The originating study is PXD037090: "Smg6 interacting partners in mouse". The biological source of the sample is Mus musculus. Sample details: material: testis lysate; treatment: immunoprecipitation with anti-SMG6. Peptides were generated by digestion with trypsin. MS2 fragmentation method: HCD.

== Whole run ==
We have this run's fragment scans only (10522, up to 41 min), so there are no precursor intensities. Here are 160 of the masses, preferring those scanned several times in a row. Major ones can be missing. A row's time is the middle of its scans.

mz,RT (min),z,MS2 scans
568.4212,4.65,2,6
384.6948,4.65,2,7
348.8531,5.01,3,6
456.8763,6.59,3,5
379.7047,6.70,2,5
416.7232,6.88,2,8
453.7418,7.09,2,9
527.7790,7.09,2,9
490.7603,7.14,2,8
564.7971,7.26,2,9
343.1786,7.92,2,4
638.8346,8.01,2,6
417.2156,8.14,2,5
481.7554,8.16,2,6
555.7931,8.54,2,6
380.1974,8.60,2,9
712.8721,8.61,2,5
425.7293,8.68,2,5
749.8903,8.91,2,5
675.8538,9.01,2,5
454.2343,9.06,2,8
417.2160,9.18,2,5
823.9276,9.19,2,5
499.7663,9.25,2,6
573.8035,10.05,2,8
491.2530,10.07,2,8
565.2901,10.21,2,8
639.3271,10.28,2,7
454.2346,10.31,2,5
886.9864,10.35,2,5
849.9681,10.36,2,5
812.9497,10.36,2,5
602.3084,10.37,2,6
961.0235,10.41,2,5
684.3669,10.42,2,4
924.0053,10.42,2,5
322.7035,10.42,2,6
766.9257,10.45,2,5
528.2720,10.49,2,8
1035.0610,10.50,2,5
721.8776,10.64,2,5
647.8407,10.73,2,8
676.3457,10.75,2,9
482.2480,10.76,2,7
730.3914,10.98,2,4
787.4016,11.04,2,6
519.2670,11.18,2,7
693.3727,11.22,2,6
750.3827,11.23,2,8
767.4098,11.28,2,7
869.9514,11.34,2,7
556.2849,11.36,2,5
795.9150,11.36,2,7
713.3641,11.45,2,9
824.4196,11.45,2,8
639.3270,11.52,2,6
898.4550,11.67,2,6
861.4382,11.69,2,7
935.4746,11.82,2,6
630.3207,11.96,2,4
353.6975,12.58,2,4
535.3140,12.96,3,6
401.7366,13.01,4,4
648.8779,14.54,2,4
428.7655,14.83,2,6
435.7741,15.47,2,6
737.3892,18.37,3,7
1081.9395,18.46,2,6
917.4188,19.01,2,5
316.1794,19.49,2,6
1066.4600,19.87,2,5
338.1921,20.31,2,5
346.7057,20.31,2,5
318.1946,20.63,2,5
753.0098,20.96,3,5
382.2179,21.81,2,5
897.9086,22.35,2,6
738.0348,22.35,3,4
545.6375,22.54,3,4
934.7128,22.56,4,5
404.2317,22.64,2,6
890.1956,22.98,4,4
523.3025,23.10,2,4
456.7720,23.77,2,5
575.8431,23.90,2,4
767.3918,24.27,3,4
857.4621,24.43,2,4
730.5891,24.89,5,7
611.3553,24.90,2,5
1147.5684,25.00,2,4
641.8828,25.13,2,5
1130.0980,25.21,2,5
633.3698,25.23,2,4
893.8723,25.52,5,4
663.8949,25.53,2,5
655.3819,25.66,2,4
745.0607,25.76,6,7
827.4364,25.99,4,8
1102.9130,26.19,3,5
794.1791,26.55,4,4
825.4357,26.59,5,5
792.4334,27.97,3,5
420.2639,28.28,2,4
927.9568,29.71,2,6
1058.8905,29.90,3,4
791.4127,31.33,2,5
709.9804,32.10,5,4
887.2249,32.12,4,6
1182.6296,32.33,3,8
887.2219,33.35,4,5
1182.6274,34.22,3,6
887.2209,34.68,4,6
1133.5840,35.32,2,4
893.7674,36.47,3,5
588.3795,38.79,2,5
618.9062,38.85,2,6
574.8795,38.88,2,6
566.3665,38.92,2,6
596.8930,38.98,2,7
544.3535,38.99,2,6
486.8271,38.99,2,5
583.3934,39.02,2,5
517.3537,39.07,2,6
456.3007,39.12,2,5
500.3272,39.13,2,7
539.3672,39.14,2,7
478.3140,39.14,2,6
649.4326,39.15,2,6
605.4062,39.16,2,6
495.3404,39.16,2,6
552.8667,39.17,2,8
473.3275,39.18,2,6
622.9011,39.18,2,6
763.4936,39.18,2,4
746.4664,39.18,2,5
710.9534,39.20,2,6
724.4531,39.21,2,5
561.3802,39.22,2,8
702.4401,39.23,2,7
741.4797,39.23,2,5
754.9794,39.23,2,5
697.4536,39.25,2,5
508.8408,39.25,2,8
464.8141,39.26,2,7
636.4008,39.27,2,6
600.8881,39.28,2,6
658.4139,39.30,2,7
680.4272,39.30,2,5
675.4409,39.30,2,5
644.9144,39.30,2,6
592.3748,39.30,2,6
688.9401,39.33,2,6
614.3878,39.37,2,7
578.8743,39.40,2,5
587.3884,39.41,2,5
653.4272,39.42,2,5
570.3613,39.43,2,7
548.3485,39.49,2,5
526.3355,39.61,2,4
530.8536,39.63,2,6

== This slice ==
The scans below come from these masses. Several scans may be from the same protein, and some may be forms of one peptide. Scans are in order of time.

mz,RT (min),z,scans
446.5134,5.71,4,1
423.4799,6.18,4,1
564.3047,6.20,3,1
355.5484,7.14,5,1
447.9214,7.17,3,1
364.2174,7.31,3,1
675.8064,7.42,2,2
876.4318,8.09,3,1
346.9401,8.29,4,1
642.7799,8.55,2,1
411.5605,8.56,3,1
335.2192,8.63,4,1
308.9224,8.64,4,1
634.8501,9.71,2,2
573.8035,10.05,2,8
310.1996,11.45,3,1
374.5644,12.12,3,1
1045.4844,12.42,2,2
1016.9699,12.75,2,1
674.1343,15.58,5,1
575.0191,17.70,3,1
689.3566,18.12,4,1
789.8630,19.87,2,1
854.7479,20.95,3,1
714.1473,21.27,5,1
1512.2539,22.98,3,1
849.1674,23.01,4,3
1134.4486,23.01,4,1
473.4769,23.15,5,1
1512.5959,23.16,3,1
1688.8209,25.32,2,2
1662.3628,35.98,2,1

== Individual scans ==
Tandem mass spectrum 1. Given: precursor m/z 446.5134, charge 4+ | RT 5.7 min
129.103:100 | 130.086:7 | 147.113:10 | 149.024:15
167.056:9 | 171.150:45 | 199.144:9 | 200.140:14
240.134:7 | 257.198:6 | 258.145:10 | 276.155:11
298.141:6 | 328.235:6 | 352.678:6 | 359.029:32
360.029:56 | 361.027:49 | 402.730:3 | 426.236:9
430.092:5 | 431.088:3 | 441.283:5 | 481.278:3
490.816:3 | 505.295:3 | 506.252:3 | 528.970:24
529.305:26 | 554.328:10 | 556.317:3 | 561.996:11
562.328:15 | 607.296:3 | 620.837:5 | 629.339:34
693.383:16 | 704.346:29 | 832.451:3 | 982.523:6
Putative peptide: VVAKKPAEKKPTTEEK [almost certain, 99%]
From: Large ribosomal subunit protein uL4 (Rpl4, Q9D8E6)
Fragment annotation:
ion	m/z
y1-H2O	129.103
y1-NH3	130.086
y1	147.113
a2	171.150
b2	199.144
y2-H2O	258.145
y2	276.155
internal PAE	298.141
internal AKK	328.235
y6++	352.678
internal KPAE	426.236
y13+++	505.295
y4	506.252
y14+++	528.970
y14+++ iso1	529.305
internal PAEKK	554.328
y15+++	561.996
y15+++ iso1	562.328
y5	607.296
y11++	629.339
y12++	693.383
y6	704.346
y7	832.451

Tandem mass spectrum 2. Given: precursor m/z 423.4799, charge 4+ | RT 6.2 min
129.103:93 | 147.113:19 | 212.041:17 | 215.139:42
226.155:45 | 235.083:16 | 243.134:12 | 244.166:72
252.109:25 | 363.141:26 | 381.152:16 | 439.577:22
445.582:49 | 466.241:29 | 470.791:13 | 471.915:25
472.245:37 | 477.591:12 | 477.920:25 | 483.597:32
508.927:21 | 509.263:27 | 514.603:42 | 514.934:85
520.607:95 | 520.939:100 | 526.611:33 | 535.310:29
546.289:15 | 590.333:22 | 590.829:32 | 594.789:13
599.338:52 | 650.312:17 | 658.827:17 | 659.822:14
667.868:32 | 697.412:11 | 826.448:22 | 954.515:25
Putative peptide: LENHQENLRGQKPK [almost certain, 99%]
From: Cell growth-regulating nucleolar protein (Lyar, Q08288)
Fragment annotation:
ion	m/z
y1-H2O	129.103
y1	147.113
a2	215.139
y2-H2O	226.155
b2	243.134
y2	244.166
internal ENH-H2O	363.141
internal ENH	381.152
y11+++	445.582
y8++	470.791
y12+++	483.597
y13+++	526.611
y9++	535.310
y10-H2O++	590.333
y10-NH3++	590.829
y10++	599.338
y11++	667.868

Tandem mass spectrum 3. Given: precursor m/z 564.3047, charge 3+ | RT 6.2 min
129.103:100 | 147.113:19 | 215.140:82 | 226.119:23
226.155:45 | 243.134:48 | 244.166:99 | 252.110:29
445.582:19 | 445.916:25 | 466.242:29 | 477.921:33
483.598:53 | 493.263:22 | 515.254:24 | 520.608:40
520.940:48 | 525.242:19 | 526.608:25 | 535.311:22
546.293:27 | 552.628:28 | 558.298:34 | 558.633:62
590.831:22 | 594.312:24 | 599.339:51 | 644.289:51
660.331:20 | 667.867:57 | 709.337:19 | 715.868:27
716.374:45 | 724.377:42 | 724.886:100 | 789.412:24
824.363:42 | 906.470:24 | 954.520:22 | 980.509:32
The same neutral mass as scan 2, at another charge and at about the same time. Recurring here: that scan's y1, y2, y9++, y10++, y11++, y11+++, y12+++ and y13+++.
Putative peptide: LENHQENLRGQKPK [almost certain, 99%]
From: Cell growth-regulating nucleolar protein (Lyar, Q08288)
Fragment annotation:
ion	m/z
y1-H2O	129.103
y1	147.113
a2	215.140
y2-H2O	226.155
b2	243.134
y2	244.166
internal NH	252.110
y11+++	445.582
y11+++ iso1	445.916
y12+++	483.598
y13+++	526.608
y9++	535.311
precursor-H2O+++	558.298
precursor-NH3+++	558.633
y10-NH3++	590.831
y10++	599.339
b11++	660.331
y11++	667.867
b12-NH3++	715.868
y12-NH3++	716.374
b12++	724.377
y12++	724.886
y13++	789.412

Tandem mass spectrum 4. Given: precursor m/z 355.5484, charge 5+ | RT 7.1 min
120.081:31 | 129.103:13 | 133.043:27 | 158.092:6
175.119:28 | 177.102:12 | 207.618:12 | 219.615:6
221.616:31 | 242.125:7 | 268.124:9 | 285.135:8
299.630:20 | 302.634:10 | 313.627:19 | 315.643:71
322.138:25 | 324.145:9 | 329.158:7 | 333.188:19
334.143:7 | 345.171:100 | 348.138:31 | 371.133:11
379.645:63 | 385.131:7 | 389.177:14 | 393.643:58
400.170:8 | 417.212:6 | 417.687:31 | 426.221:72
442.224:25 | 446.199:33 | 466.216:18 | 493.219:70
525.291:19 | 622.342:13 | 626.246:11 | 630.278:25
Putative peptide: DGRHC(+57.02)C(+57.02)PGGFHC(+57.02)SAR [almost certain, 99%]
From: Progranulin (Grn, P28798)
Fragment annotation:
ion	m/z
imm(F)	120.081
imm(C(cam))	133.043
y1-NH3	158.092
y1	175.119
internal FH	285.135
b5++	313.627
y5++	315.643
b3	329.158
y3	333.188
b6-NH3++	385.131
y6++	389.177
b6++	393.643
y7++	417.687
y8++	446.199
b4	466.216
y4	493.219
b5	626.246
y5	630.278

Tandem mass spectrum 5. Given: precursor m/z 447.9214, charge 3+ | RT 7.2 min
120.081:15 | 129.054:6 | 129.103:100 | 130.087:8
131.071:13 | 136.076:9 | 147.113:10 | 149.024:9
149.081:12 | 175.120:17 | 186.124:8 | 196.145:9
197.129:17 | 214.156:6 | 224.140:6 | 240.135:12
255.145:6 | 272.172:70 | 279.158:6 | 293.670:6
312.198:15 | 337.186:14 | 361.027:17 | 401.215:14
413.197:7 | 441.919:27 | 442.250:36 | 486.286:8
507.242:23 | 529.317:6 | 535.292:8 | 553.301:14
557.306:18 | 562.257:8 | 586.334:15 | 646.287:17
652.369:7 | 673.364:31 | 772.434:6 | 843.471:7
Putative peptide: QLEKAVSGKEPR [almost certain, 99%]
From: 26S proteasome non-ATPase regulatory subunit 3 (Psmd3, P14685)
Fragment annotation:
ion	m/z
y1	175.120
internal GK	186.124
a2	214.156
b2-H2O	224.140
y2-NH3	255.145
y2	272.172
y5++	293.670
y6++	337.186
y3	401.215
precursor-H2O+++	441.919
precursor-NH3+++	442.250
y9++	486.286
y4	529.317
b5-NH3	553.301
y5	586.334
b6-NH3	652.369
y6	673.364
y7	772.434
y8	843.471

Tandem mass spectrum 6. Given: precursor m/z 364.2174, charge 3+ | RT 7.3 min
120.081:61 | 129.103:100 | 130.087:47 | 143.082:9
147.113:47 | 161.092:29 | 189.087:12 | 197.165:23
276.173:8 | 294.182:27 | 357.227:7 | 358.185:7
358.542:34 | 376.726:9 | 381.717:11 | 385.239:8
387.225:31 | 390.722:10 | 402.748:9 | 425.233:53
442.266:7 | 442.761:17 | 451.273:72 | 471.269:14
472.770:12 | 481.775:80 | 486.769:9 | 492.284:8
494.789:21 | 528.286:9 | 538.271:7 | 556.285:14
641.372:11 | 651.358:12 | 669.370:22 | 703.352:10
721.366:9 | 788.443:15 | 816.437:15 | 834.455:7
Putative peptide: KISRNPTFK [almost certain, 99%]
From: Cell growth-regulating nucleolar protein (Lyar, Q08288)
Fragment annotation:
ion	m/z
imm(F)	120.081
y1-H2O	129.103
y1-NH3	130.087
y1	147.113
y2-H2O	276.173
y2	294.182
internal ISR	357.227
internal SRN	358.185
precursor-NH3+++	358.542
y6++	381.717
b7-NH3++	390.722
y7++	425.233
internal ISRN	471.269
b8++	472.770
y8++	481.775
y4	492.284

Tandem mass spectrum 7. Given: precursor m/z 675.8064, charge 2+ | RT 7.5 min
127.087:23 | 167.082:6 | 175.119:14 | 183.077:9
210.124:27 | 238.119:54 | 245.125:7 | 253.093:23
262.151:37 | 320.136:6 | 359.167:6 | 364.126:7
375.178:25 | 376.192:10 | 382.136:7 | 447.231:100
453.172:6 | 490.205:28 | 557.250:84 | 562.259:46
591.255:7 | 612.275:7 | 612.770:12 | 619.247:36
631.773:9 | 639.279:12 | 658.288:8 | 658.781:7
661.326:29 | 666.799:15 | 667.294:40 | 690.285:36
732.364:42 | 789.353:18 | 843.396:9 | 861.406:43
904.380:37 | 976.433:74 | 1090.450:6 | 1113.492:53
Putative peptide: MEQEKEEANSR [highly likely, 90%]
From: RNA exonuclease 5 (Rexo5, D3YW29)
Fragment annotation:
ion	m/z
y1	175.119
y2-NH3	245.125
y2	262.151
y3-NH3	359.167
y3	376.192
y4	447.231
precursor-H2O++	666.799
precursor-NH3++	667.294
b7	904.380

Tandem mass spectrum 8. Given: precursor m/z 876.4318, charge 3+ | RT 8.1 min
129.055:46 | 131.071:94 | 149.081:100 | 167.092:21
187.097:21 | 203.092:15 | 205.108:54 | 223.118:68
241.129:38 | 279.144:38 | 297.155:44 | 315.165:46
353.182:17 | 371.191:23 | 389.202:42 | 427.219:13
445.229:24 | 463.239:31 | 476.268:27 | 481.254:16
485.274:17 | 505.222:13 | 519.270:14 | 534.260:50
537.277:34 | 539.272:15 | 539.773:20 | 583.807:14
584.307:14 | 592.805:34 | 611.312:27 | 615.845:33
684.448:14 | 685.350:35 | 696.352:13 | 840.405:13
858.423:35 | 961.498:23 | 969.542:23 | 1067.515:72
Putative peptide: not identified

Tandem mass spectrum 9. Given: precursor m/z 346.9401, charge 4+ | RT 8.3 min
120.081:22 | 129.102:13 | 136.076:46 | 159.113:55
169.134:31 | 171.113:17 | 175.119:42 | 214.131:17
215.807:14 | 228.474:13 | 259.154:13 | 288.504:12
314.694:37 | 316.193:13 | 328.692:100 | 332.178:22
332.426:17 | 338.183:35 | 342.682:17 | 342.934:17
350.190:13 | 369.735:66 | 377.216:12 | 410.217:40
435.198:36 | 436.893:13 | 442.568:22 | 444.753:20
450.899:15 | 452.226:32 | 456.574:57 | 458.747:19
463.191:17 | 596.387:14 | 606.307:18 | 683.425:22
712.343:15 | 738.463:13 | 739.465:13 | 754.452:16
Putative peptide: RGFRRPYNYR [almost certain, 99%]
From: Y-box-binding protein 3 (Ybx3, Q9JKB3)
Fragment annotation:
ion	m/z
imm(F)	120.081
imm(Y)	136.076
y1	175.119
b2	214.131
b4++	259.154
b5-NH3++	328.692
y2	338.183
precursor-NH3++++	342.682
precursor-NH3++++ iso1	342.934
b6-NH3++	377.216
y9+++	410.217
y3-NH3	435.198
y3	452.226
b7-NH3++	458.747
y9-NH3++	606.307
y5	712.343

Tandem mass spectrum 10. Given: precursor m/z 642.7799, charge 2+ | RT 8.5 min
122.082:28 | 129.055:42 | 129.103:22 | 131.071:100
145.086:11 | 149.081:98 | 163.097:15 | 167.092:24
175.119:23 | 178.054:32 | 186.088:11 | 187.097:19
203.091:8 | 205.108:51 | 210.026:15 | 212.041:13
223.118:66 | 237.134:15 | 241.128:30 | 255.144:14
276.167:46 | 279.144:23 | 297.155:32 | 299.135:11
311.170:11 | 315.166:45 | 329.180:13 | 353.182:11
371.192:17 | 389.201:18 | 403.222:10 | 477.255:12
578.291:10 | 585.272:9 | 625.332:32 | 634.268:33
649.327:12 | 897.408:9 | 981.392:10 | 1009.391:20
Putative peptide: RMETC(+57.02)AMETR [about even, 60%]
From: Cleavage stimulation factor subunit 2 tau variant (Cstf2t, Q8C7E9), if the peptide is right
Fragment annotation:
ion	m/z
y1	175.119
y2	276.167
a3	389.201
precursor-NH3++	634.268
a8	981.392
b8	1009.391

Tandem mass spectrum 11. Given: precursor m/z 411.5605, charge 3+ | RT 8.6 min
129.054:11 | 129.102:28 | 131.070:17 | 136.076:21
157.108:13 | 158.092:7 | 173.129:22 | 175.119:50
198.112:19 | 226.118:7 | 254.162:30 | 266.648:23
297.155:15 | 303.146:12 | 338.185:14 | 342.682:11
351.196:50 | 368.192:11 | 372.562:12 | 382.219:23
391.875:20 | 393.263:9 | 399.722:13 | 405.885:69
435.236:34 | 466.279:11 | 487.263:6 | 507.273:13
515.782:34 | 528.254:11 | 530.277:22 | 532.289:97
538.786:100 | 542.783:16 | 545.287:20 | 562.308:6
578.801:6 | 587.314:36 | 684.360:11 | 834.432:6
Putative peptide: RPQYRPPYR [almost certain, 99%]
From: Y-box-binding protein 3 (Ybx3, Q9JKB3)
Fragment annotation:
ion	m/z
imm(Y)	136.076
y1-H2O	157.108
y1-NH3	158.092
y1	175.119
internal PQ	226.118
b2	254.162
y4++	266.648
y2	338.185
b5-NH3++	342.682
b5++	351.196
b3	382.219
b6++	399.722
precursor-NH3+++	405.885
y3	435.236
b4-NH3	528.254
y8-NH3++	530.277
y4	532.289
y8++	538.786
b4	545.287
b5-NH3	684.360
y6-NH3	834.432

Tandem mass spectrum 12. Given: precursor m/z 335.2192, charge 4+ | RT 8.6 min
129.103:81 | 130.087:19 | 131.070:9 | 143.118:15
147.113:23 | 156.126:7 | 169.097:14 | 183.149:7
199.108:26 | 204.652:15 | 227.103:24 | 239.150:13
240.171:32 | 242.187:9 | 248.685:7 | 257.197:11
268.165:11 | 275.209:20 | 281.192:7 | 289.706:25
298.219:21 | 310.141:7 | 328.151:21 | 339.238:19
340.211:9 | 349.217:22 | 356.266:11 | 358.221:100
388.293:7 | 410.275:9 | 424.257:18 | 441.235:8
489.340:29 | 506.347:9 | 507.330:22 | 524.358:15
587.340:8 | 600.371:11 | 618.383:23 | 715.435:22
Putative peptide: IGKKPVAKMPLR [less likely, 30%]; or LGLSLVVPGGGIKK [less likely, 10%]
From: Transforming acidic coiled-coil-containing protein 2 (Tacc2, Q9JJG0), if the peptide is right
Fragment annotation (first sequence):
ion	m/z
a2	143.118
y6+++	239.150
internal PVA	268.165
b3-H2O	281.192
y6++	358.221
b4-NH3	410.275
b5-H2O	506.347
b5-NH3	507.330
b5	524.358
y6	715.435

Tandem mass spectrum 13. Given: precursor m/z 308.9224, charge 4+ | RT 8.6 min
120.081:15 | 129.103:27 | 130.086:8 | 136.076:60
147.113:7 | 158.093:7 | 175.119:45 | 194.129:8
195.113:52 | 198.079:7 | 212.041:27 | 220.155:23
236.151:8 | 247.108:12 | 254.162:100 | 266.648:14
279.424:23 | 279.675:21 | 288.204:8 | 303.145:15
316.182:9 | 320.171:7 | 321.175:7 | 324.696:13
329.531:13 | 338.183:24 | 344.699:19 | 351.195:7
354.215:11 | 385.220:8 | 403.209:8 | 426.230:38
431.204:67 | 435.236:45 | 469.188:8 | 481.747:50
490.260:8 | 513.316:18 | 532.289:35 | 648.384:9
The same neutral mass as scan 11, in a different charge state and at about the same time. The peaks in common include scan 11's b2, b5++, y1, y2, y3, y4 and y4++.
Putative peptide: RPQYRPPYR [almost certain, 99%]
From: Y-box-binding protein 3 (Ybx3, Q9JKB3)
Fragment annotation:
ion	m/z
imm(Y)	136.076
y1-NH3	158.093
y1	175.119
internal PP	195.113
b2-H2O	236.151
b2	254.162
y4++	266.648
y2-H2O	320.171
y2	338.183
y5++	344.699
b5++	351.195
y6++	426.230
y3	435.236
y7-NH3++	481.747
y7++	490.260
y4	532.289

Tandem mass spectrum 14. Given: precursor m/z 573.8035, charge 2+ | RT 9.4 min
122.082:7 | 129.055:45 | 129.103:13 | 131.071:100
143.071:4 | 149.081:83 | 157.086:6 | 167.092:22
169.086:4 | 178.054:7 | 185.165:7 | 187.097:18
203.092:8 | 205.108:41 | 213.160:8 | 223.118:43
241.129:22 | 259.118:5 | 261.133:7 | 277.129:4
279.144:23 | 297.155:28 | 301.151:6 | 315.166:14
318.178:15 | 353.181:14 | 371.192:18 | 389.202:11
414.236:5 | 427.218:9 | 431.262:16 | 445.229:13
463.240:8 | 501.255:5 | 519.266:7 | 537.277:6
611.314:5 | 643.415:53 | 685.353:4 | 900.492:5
Putative peptide: none found

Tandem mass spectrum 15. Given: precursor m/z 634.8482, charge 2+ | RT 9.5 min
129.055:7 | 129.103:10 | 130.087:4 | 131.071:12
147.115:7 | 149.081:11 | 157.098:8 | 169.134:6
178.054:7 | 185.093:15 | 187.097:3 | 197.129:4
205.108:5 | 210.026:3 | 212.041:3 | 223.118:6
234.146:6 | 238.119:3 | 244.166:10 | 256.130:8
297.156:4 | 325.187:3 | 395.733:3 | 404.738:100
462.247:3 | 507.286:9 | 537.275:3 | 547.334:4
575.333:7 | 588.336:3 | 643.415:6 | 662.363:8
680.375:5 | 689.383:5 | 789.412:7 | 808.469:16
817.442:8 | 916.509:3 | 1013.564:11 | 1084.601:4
Putative peptide: SPAPVQTATTAPK [almost certain, 99%]
From: Eukaryotic translation initiation factor 4 gamma 3 (Eif4g3, Q80XI3)
Fragment annotation:
ion	m/z
y1-H2O	129.103
y1-NH3	130.087
y1	147.115
a2	157.098
b2	185.093
b3-H2O	238.119
y2	244.166
b3	256.130
internal PVQ	325.187
y10++	507.286
y6	588.336
y7	689.383
y8	817.442
y9	916.509
y10	1013.564
y11	1084.601

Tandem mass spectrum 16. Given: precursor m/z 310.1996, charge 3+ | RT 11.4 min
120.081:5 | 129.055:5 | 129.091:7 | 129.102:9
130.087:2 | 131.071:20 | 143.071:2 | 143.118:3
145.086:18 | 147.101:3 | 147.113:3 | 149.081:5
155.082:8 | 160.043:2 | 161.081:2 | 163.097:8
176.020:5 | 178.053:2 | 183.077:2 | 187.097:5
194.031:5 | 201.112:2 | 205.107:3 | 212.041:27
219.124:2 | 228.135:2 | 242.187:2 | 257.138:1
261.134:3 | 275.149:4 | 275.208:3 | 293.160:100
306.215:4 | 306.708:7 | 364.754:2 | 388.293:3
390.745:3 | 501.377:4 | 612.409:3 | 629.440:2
Putative peptide: EAVQLLKK [highly likely, 90%]
From: Large ribosomal subunit protein uL4 (Rpl4, Q9D8E6)
Fragment annotation:
ion	m/z
y1-H2O	129.102
y1-NH3	130.087
y1	147.113
b2-H2O	183.077
y2	275.208
y5-NH3++	306.708
y6++	364.754
y3	388.293
y4	501.377
y5-NH3	612.409
y5	629.440

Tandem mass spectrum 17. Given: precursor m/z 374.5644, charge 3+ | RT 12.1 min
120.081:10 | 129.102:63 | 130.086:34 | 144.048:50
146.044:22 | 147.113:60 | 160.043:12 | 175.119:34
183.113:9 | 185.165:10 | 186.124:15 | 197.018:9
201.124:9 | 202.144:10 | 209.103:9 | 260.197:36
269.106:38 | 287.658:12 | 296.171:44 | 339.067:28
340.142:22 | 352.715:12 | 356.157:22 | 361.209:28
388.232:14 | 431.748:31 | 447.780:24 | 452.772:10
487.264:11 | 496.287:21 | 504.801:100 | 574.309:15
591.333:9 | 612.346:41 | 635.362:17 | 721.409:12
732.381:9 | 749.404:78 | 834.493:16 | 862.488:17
Putative peptide: INVRIEHIK [almost certain, 99%]
From: Large ribosomal subunit protein eL21 (Rpl21, O09167)
Fragment annotation:
ion	m/z
y1-H2O	129.102
y1-NH3	130.086
y1	147.113
y2	260.197
b7++	431.748
y7++	447.780
y8-NH3++	496.287
y8++	504.801
a7	834.493
b7	862.488

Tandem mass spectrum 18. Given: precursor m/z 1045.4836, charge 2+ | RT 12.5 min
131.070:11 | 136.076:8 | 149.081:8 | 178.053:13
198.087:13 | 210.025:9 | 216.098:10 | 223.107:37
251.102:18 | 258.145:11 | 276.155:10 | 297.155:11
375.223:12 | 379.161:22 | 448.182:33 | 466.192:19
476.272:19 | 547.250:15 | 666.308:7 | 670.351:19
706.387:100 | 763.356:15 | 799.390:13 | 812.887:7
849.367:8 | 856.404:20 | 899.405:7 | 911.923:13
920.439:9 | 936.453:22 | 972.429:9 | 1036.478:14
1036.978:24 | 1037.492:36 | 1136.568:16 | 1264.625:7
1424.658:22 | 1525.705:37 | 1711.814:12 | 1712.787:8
Putative peptide: SYQSVTC(+57.02)QVTHEGHTVEK [almost certain, 99%]
Fragment annotation:
ion	m/z
imm(Y)	136.076
internal QS-H2O	198.087
internal QS	216.098
a2	223.107
b2	251.102
y2-H2O	258.145
y2	276.155
y3	375.223
b3	379.161
b4-H2O	448.182
b4	466.192
y4	476.272
b5-H2O	547.250
b6	666.308
y6	670.351
y13++	763.356
y7	799.390
y14++	812.887
b15-H2O++	849.367
y15++	856.404
y16-NH3++	911.923
y16++	920.439
y8	936.453
b17++	972.429
precursor-H2O++	1036.478
precursor-NH3++	1036.978
y9	1037.492
y10	1136.568
y11	1264.625
y12	1424.658
y13	1525.705
y15	1711.814

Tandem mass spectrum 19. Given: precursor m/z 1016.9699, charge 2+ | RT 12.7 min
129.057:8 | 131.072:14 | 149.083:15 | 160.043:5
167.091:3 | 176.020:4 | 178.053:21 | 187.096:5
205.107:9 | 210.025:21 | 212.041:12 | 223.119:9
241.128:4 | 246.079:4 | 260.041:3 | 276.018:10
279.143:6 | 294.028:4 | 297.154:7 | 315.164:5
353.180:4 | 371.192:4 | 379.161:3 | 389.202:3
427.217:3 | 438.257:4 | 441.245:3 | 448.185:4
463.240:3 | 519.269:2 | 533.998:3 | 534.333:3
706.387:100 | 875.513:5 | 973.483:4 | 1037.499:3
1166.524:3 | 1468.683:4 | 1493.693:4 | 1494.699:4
Compared with scan 18, the neutral mass is about 57.03 Da lighter. Shared peaks include scan 18's b3 and y9. Shifted by that mass: that scan's y13 to 1468.683.
Putative peptide: SYQSVTCQVTHEGHTVEK [about even, 60%]
Fragment annotation:
ion	m/z
b3	379.161
b4-H2O	448.185
y9	1037.499
y13	1468.683

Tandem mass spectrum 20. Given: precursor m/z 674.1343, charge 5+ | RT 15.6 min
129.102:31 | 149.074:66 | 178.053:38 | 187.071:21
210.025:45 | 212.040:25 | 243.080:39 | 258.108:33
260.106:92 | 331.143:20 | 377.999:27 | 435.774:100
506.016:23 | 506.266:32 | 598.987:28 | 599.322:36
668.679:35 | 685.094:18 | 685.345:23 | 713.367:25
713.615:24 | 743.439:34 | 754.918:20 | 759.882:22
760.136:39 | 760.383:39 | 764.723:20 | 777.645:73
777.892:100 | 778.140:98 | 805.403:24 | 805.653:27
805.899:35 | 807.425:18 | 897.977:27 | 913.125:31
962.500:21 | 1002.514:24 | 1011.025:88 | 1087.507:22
Putative peptide: MQAGEIGEMKDGVPEGTQLQAHRNPTYRPR [highly likely, 90%]
From: Y-box-binding protein 3 (Ybx3, Q9JKB3)
Fragment annotation:
ion	m/z
b2-NH3	243.080
internal AGE	258.108
b2	260.106
b3	331.143
y15+++	598.987
y15+++ iso1	599.322
y12++	754.918
y20+++	764.723
y21+++	807.425
y15++	897.977
y24+++	913.125
y16++	962.500
y17-NH3++	1002.514
y17++	1011.025

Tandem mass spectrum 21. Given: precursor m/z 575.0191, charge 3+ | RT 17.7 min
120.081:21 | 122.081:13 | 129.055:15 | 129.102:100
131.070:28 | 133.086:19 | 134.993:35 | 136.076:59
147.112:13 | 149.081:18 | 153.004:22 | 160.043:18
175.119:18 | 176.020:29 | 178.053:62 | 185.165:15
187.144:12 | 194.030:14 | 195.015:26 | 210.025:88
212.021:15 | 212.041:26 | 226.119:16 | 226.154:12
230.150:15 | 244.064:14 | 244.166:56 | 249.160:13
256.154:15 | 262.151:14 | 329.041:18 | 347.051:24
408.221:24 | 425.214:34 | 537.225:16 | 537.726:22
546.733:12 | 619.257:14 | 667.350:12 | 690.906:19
Putative peptide: ITKPTIDEKIQLVPK [about even, 60%]
From: Eukaryotic translation initiation factor 4 gamma 3 (Eif4g3, Q80XI3), if the peptide is right
Fragment annotation:
ion	m/z
y1-H2O	129.102
y1	147.112
a2	187.144
y2-H2O	226.154
y2	244.166
b12++	690.906

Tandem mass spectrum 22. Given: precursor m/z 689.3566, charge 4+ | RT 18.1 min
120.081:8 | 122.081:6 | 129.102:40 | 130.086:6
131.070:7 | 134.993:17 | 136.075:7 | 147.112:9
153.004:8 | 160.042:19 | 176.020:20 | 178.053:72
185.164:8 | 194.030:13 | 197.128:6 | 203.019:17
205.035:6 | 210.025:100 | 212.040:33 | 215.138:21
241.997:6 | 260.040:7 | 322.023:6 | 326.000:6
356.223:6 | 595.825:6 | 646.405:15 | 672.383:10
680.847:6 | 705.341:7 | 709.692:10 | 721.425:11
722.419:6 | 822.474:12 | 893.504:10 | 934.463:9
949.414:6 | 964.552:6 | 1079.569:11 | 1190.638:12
Putative peptide: EISQSRNPSVSEHLPDEKVQLFSK [about even, 60%]
From: Pericentriolar material 1 protein (Pcm1, Q9R0L6), if the peptide is right
Fragment annotation:
ion	m/z
imm(F)	120.081
y1-H2O	129.102
y1-NH3	130.086
y1	147.112
a2	215.138
y10++	595.825
y6	721.425
y10	1190.638

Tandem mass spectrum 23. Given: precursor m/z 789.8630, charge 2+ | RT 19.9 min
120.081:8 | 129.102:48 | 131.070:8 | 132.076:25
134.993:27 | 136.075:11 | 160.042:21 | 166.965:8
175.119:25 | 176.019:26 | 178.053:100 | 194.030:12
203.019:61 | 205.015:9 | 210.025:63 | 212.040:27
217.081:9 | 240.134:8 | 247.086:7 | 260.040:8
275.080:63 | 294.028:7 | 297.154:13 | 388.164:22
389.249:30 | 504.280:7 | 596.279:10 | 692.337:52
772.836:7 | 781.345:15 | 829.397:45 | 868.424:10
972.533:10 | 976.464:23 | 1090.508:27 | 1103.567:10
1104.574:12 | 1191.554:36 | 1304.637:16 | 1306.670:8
Putative peptide: NC(+57.02)LTNFHGMDLTR [almost certain, 99%]
From: Small ribosomal subunit protein eS1 (Rps3a, P97351)
Fragment annotation:
ion	m/z
imm(F)	120.081
y1	175.119
a2	247.086
b2	275.080
b3	388.164
y3	389.249
y4	504.280
y10++	596.279
y6	692.337
precursor-NH3++	781.345
y7	829.397
y8	976.464
y9	1090.508
y10	1191.554
y11	1304.637

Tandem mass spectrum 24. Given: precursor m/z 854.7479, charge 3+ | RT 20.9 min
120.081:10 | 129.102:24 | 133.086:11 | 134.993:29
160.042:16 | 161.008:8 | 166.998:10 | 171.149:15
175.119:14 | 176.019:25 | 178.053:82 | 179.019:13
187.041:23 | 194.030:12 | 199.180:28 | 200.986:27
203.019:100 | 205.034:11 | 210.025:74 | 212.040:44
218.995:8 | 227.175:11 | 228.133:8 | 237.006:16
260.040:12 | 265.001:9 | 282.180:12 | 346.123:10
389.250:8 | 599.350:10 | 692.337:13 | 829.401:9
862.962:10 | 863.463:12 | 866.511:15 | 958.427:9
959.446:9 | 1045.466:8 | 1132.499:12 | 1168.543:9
Relative to scan 23, the neutral mass is about 983.51 Da heavier. Shared peaks include scan 23's y1, y3, y6 and y7.
Putative peptide: LITEDVQGKNC(+57.02)LTNFHGMDLTR [about even, 60%]
From: Small ribosomal subunit protein eS1 (Rps3a, P97351), if the peptide is right
Fragment annotation:
ion	m/z
imm(F)	120.081
y1	175.119
a2	199.180
b2	227.175
y3	389.250
y6	692.337
y7	829.401
y8-NH3	959.446
y20++	1168.543

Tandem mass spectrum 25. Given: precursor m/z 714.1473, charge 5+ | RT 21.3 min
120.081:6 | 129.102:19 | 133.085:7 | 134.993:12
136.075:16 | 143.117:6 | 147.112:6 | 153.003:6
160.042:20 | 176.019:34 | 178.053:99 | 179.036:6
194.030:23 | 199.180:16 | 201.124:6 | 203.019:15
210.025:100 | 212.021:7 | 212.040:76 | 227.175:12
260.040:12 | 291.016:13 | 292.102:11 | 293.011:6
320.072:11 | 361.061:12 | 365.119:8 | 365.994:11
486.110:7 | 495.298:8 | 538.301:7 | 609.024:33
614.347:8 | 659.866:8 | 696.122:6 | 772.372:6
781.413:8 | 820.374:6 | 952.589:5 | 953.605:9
Putative peptide: NQKQPEEEAENTKTPWLYDQEGGVEKPFFK [about even, 60%]
From: Pericentriolar material 1 protein (Pcm1, Q9R0L6), if the peptide is right
Fragment annotation:
ion	m/z
imm(F)	120.081
y1-H2O	129.102
imm(Y)	136.075
y1	147.112
y4	538.301
y13++	772.372

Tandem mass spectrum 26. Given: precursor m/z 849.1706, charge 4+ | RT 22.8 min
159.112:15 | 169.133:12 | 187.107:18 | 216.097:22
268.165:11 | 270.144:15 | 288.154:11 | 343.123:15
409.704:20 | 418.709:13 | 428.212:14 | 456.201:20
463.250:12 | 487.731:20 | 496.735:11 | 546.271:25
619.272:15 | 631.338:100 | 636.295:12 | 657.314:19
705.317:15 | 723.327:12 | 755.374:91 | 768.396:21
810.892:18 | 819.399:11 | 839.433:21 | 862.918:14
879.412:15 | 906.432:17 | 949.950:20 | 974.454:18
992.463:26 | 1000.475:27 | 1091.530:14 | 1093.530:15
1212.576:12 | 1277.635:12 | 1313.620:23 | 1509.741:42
Putative peptide: QSSGLYSLSSVVSVTSSSQPVTC(+57.02)NVAHPATNTK [almost certain, 99%]
Fragment annotation:
ion	m/z
internal SV-CO	159.112
internal SV	187.107
b2	216.097
internal PAT	270.144
internal SLS	288.154
b4-NH3	343.123
y4	463.250
b6-NH3	619.272
y6	631.338
b6	636.295
y12++	657.314
b7-H2O	705.317
b7	723.327
y14++	755.374
y7	768.396
y15-NH3++	810.892
y15++	819.399
y8	839.433
y16++	862.918
y17++	906.432
y18++	949.950
b10-H2O	992.463
y19++	1000.475
b11-H2O	1091.530
y21++	1093.530
y11	1212.576
b13-H2O	1277.635
y12	1313.620
y14	1509.741

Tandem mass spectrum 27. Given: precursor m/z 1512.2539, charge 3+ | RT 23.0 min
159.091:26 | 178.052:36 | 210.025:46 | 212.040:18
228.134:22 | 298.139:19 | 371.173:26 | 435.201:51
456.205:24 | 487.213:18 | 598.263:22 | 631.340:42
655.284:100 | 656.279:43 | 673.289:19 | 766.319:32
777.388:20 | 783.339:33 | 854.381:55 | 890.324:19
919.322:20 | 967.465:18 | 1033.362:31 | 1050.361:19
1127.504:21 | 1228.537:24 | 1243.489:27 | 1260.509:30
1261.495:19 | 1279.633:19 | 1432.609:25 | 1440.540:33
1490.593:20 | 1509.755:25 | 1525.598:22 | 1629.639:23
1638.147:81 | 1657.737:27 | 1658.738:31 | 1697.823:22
Putative peptide: LNSGDWGC(+57.02)C(+57.02)PIPEAVC(+57.02)C(+57.02)SDNQHC(+57.02)C(+57.02)PQGFTC(+57.02)LAQGYC(+57.02)QK [highly likely, 90%]
From: Progranulin (Grn, P28798)
Fragment annotation:
ion	m/z
imm(W)	159.091
b2	228.134
b3-NH3	298.139
internal C(+57.02)PI	371.173
y3	435.201
b5	487.213
y4	598.263
y5	655.284
b6	673.289
y6-NH3	766.319
y6	783.339
y7	854.381
y8	967.465
b9	1050.361
y9	1127.504
y10	1228.537
b11-NH3	1243.489
b11	1260.509
y27-NH3++	1629.639
y27++	1638.147
y14	1657.737
y14 iso1	1658.738

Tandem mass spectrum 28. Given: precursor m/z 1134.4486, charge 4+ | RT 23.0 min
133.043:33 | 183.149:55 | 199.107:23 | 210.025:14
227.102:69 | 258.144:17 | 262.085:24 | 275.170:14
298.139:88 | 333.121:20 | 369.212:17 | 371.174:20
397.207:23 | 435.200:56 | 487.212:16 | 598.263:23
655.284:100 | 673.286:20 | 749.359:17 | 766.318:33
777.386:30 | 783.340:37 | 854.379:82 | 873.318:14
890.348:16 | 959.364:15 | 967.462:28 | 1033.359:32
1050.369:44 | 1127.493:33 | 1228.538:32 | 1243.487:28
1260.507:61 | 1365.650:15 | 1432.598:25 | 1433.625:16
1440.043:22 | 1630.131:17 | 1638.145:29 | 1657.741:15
The same neutral mass as scan 27, at another charge and at about the same time. The peaks in common include that scan's y5, y6, y7, y8, y9, y10, y14 and y27++.
Putative peptide: LNSGDWGC(+57.02)C(+57.02)PIPEAVC(+57.02)C(+57.02)SDNQHC(+57.02)C(+57.02)PQGFTC(+57.02)LAQGYC(+57.02)QK [highly likely, 90%]
From: Progranulin (Grn, P28798)
Fragment annotation:
ion	m/z
imm(C(cam))	133.043
internal PE-CO	199.107
internal PE	227.102
y2-NH3	258.144
internal TC(+57.02)	262.085
y2	275.170
b3-NH3	298.139
internal C(+57.02)PI	371.174
internal PEAV	397.207
y3	435.200
b5	487.212
y4	598.263
y5	655.284
b6	673.286
y6-NH3	766.318
y6	783.340
y7	854.379
b8-NH3	873.318
b8	890.348
y8	967.462
b9	1050.369
y9	1127.493
y10	1228.538
b11-NH3	1243.487
b11	1260.507
y23++	1440.043
y27++	1638.145
y14	1657.741

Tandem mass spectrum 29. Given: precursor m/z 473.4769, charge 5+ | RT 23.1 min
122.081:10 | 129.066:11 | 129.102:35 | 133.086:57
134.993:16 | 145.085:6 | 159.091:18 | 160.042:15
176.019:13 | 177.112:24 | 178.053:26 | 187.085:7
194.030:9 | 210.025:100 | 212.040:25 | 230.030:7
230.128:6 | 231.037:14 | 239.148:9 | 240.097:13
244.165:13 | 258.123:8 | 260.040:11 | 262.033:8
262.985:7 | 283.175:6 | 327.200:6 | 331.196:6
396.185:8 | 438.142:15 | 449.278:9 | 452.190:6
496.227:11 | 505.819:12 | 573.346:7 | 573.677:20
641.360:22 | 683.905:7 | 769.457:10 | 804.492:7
Putative peptide: QQAWIQKINELIKKPNVSPK with an M+1 precursor [highly likely, 85%]
From: Cell growth-regulating nucleolar protein (Lyar, Q08288)
Fragment annotation:
ion	m/z
y1-H2O	129.102
imm(W)	159.091
b2-NH3	240.097
y2	244.165
y3	331.196
y8++	449.278
b4-H2O	496.227
y9++	505.819
y6	641.360
y12++	683.905
y7	769.457
y14++	804.492

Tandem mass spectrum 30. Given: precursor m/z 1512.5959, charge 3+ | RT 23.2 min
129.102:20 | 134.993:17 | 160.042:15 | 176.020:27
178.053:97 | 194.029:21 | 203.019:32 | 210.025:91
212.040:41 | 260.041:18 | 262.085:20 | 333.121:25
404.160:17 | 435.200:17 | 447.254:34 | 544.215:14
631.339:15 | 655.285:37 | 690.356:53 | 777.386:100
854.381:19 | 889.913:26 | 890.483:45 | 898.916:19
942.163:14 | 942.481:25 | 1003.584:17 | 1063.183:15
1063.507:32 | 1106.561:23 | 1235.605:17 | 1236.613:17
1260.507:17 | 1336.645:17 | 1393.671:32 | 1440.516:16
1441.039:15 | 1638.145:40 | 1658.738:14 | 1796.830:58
Putative peptide: LNSGDWGC(+57.02)C(+57.02)PIPEAVC(+57.02)C(+57.02)SDNQHC(+57.02)C(+57.02)PQGFTC(+57.02)LAQGYC(+57.02)QK with an M+1 precursor [less likely, 30%]; or LNSGDWGC(+57.02)C(+57.02)PIPEAVC(+57.02)C(+57.02)SDNQHC(+57.02)C(+57.02)PQ(+0.98)GFTC(+57.02)LAQGYC(+57.02)QK [less likely, 15%]; or LN(+0.98)SGDWGC(+57.02)C(+57.02)PIPEAVC(+57.02)C(+57.02)SDNQHC(+57.02)C(+57.02)PQGFTC(+57.02)LAQGYC(+57.02)QK [less likely, 5%]
From: Progranulin (Grn, P28798), if the peptide is right
Fragment annotation (first sequence):
ion	m/z
y1-H2O	129.102
y3	435.200
y5	655.285
y7	854.381
b11	1260.507
y27++	1638.145

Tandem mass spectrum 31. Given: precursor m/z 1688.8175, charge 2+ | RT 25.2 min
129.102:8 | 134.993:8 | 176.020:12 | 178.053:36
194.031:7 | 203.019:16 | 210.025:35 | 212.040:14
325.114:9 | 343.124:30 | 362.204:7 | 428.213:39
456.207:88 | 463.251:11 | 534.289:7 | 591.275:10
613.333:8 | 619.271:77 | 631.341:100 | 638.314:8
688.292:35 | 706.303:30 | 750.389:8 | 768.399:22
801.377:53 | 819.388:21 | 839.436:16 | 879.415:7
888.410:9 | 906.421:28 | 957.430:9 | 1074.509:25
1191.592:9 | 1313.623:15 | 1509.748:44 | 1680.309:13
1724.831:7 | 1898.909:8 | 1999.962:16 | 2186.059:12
Against scan 26, this peptide measures about 17.03 Da lighter. Shared peaks include scan 26's y4, y6, y7, y8, y12 and y14. Moved by the same mass: that scan's b6 to 619.271, b7 to 706.303.
Putative peptide: (-17.03)-QSSGLYSLSSVVSVTSSSQPVTC(+57.02)NVAHPATNTK [almost certain, 99%]
Fragment annotation:
ion	m/z
y1-H2O	129.102
b4-H2O	325.114
b4	343.124
y3	362.204
a5	428.213
b5	456.207
y4	463.251
y5	534.289
a6	591.275
y6-H2O	613.333
b6	619.271
y6	631.341
b7-H2O	688.292
b7	706.303
y7-H2O	750.389
y7	768.399
b8-H2O	801.377
b8	819.388
y8	839.436
b9-H2O	888.410
b9	906.421
b11-H2O	1074.509
b12	1191.592
y12	1313.623
y14	1509.748
precursor-NH3++	1680.309
y16	1724.831
y18	1898.909
y19	1999.962
y21	2186.059

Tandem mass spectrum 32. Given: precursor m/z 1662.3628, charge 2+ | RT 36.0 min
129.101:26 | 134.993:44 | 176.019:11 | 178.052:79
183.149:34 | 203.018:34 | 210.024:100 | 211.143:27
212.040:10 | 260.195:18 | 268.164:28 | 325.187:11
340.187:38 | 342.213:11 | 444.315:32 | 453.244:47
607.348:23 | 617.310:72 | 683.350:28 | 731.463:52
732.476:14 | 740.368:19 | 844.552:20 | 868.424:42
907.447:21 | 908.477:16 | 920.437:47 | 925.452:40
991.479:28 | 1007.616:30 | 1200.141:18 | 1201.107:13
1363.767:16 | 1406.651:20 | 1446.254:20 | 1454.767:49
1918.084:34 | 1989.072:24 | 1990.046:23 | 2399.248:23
Putative peptide: LGGGMPGLGQGPPTDAPAVDTAEQVYISSLALLK [highly likely, 90%]
From: 26S proteasome non-ATPase regulatory subunit 14 (Psmd14, O35593)
Fragment annotation:
ion	m/z
y1-H2O	129.101
y2	260.195
internal PGL	268.164
internal PGLG	325.187
y4	444.315
internal PGLGQ	453.244
b8	683.350
y7	731.463
b9	740.368
y8	844.552
b10	868.424
b11-H2O	907.447
b11	925.452
y9	1007.616
y23++	1200.141
y12	1363.767
b16	1406.651
y29-NH3++	1446.254
y29++	1454.767
y18	1918.084
y19	1989.072
y23	2399.248

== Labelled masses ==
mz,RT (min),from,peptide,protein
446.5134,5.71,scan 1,VVAKKPAEKKPTTEEK,Rpl4
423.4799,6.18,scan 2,LENHQENLRGQKPK,Lyar
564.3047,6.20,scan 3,LENHQENLRGQKPK,Lyar
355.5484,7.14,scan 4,DGRHC(+57.02)C(+57.02)PGGFHC(+57.02)SAR,Grn
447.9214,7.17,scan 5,QLEKAVSGKEPR,Psmd3
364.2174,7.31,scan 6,KISRNPTFK,Lyar
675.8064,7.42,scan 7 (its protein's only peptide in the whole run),MEQEKEEANSR,Rexo5 (rests on one peptide)
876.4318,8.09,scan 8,unlabelled,-
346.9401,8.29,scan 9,RGFRRPYNYR,Ybx3
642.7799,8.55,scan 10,RMETC(+57.02)AMETR (uncertain),"Cstf2t, if the peptide is right"
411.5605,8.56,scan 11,RPQYRPPYR,Ybx3
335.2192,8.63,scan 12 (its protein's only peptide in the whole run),IGKKPVAKMPLR (only a guess),"Tacc2, if the peptide is right (rests on one peptide)"
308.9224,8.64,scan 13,RPQYRPPYR,Ybx3
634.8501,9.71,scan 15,SPAPVQTATTAPK,Eif4g3
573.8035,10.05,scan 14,unlabelled,-
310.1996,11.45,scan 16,EAVQLLKK,Rpl4
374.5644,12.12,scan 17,INVRIEHIK,Rpl21
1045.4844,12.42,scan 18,SYQSVTC(+57.02)QVTHEGHTVEK,-
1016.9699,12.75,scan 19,SYQSVTCQVTHEGHTVEK (uncertain),-
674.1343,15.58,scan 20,MQAGEIGEMKDGVPEGTQLQAHRNPTYRPR,Ybx3
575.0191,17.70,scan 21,ITKPTIDEKIQLVPK (uncertain),"Eif4g3, if the peptide is right"
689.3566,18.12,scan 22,EISQSRNPSVSEHLPDEKVQLFSK (uncertain),"Pcm1, if the peptide is right"
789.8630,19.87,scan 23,NC(+57.02)LTNFHGMDLTR,Rps3a
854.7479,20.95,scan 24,LITEDVQGKNC(+57.02)LTNFHGMDLTR (uncertain),"Rps3a, if the peptide is right"
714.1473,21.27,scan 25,NQKQPEEEAENTKTPWLYDQEGGVEKPFFK (uncertain),"Pcm1, if the peptide is right"
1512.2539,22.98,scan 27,LNSGDWGC(+57.02)C(+57.02)PIPEAVC(+57.02)C(+57.02)SDNQHC(+57.02)C(+57.02)PQGFTC(+57.02)LAQGYC(+57.02)QK,Grn
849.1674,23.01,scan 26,QSSGLYSLSSVVSVTSSSQPVTC(+57.02)NVAHPATNTK,-
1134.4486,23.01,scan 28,LNSGDWGC(+57.02)C(+57.02)PIPEAVC(+57.02)C(+57.02)SDNQHC(+57.02)C(+57.02)PQGFTC(+57.02)LAQGYC(+57.02)QK,Grn
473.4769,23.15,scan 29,QQAWIQKINELIKKPNVSPK with an M+1 precursor,Lyar
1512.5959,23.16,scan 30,LNSGDWGC(+57.02)C(+57.02)PIPEAVC(+57.02)C(+57.02)SDNQHC(+57.02)C(+57.02)PQGFTC(+57.02)LAQGYC(+57.02)QK with an M+1 precursor (only a guess),"Grn, if the peptide is right"
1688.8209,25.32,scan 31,(-17.03)-QSSGLYSLSSVVSVTSSSQPVTC(+57.02)NVAHPATNTK,-
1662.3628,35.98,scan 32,LGGGMPGLGQGPPTDAPAVDTAEQVYISSLALLK,Psmd14

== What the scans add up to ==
- Scans 1 and 16: 2 peptides of Large ribosomal subunit protein uL4 (Rpl4, Q9D8E6). These scans cover residues 166-173 and 400-415 of its 419 residues.
- Scans 2, 3, 6 and 29: 3 peptides of Cell growth-regulating nucleolar protein (Lyar, Q08288). These scans cover residues 74-93, 205-218 and 370-378 of its 388 residues.
- Scans 4, 27 and 28: 2 peptides of Progranulin (Grn, P28798). These scans cover residues 379-416 and 550-564 of its 589 residues. Scan 30 may belong here too.
- Scans 9, 11, 13 and 20: 3 peptides of Y-box-binding protein 3 (Ybx3, Q9JKB3). These scans cover residues 217-225, 251-280 and 316-325 of its 361 residues.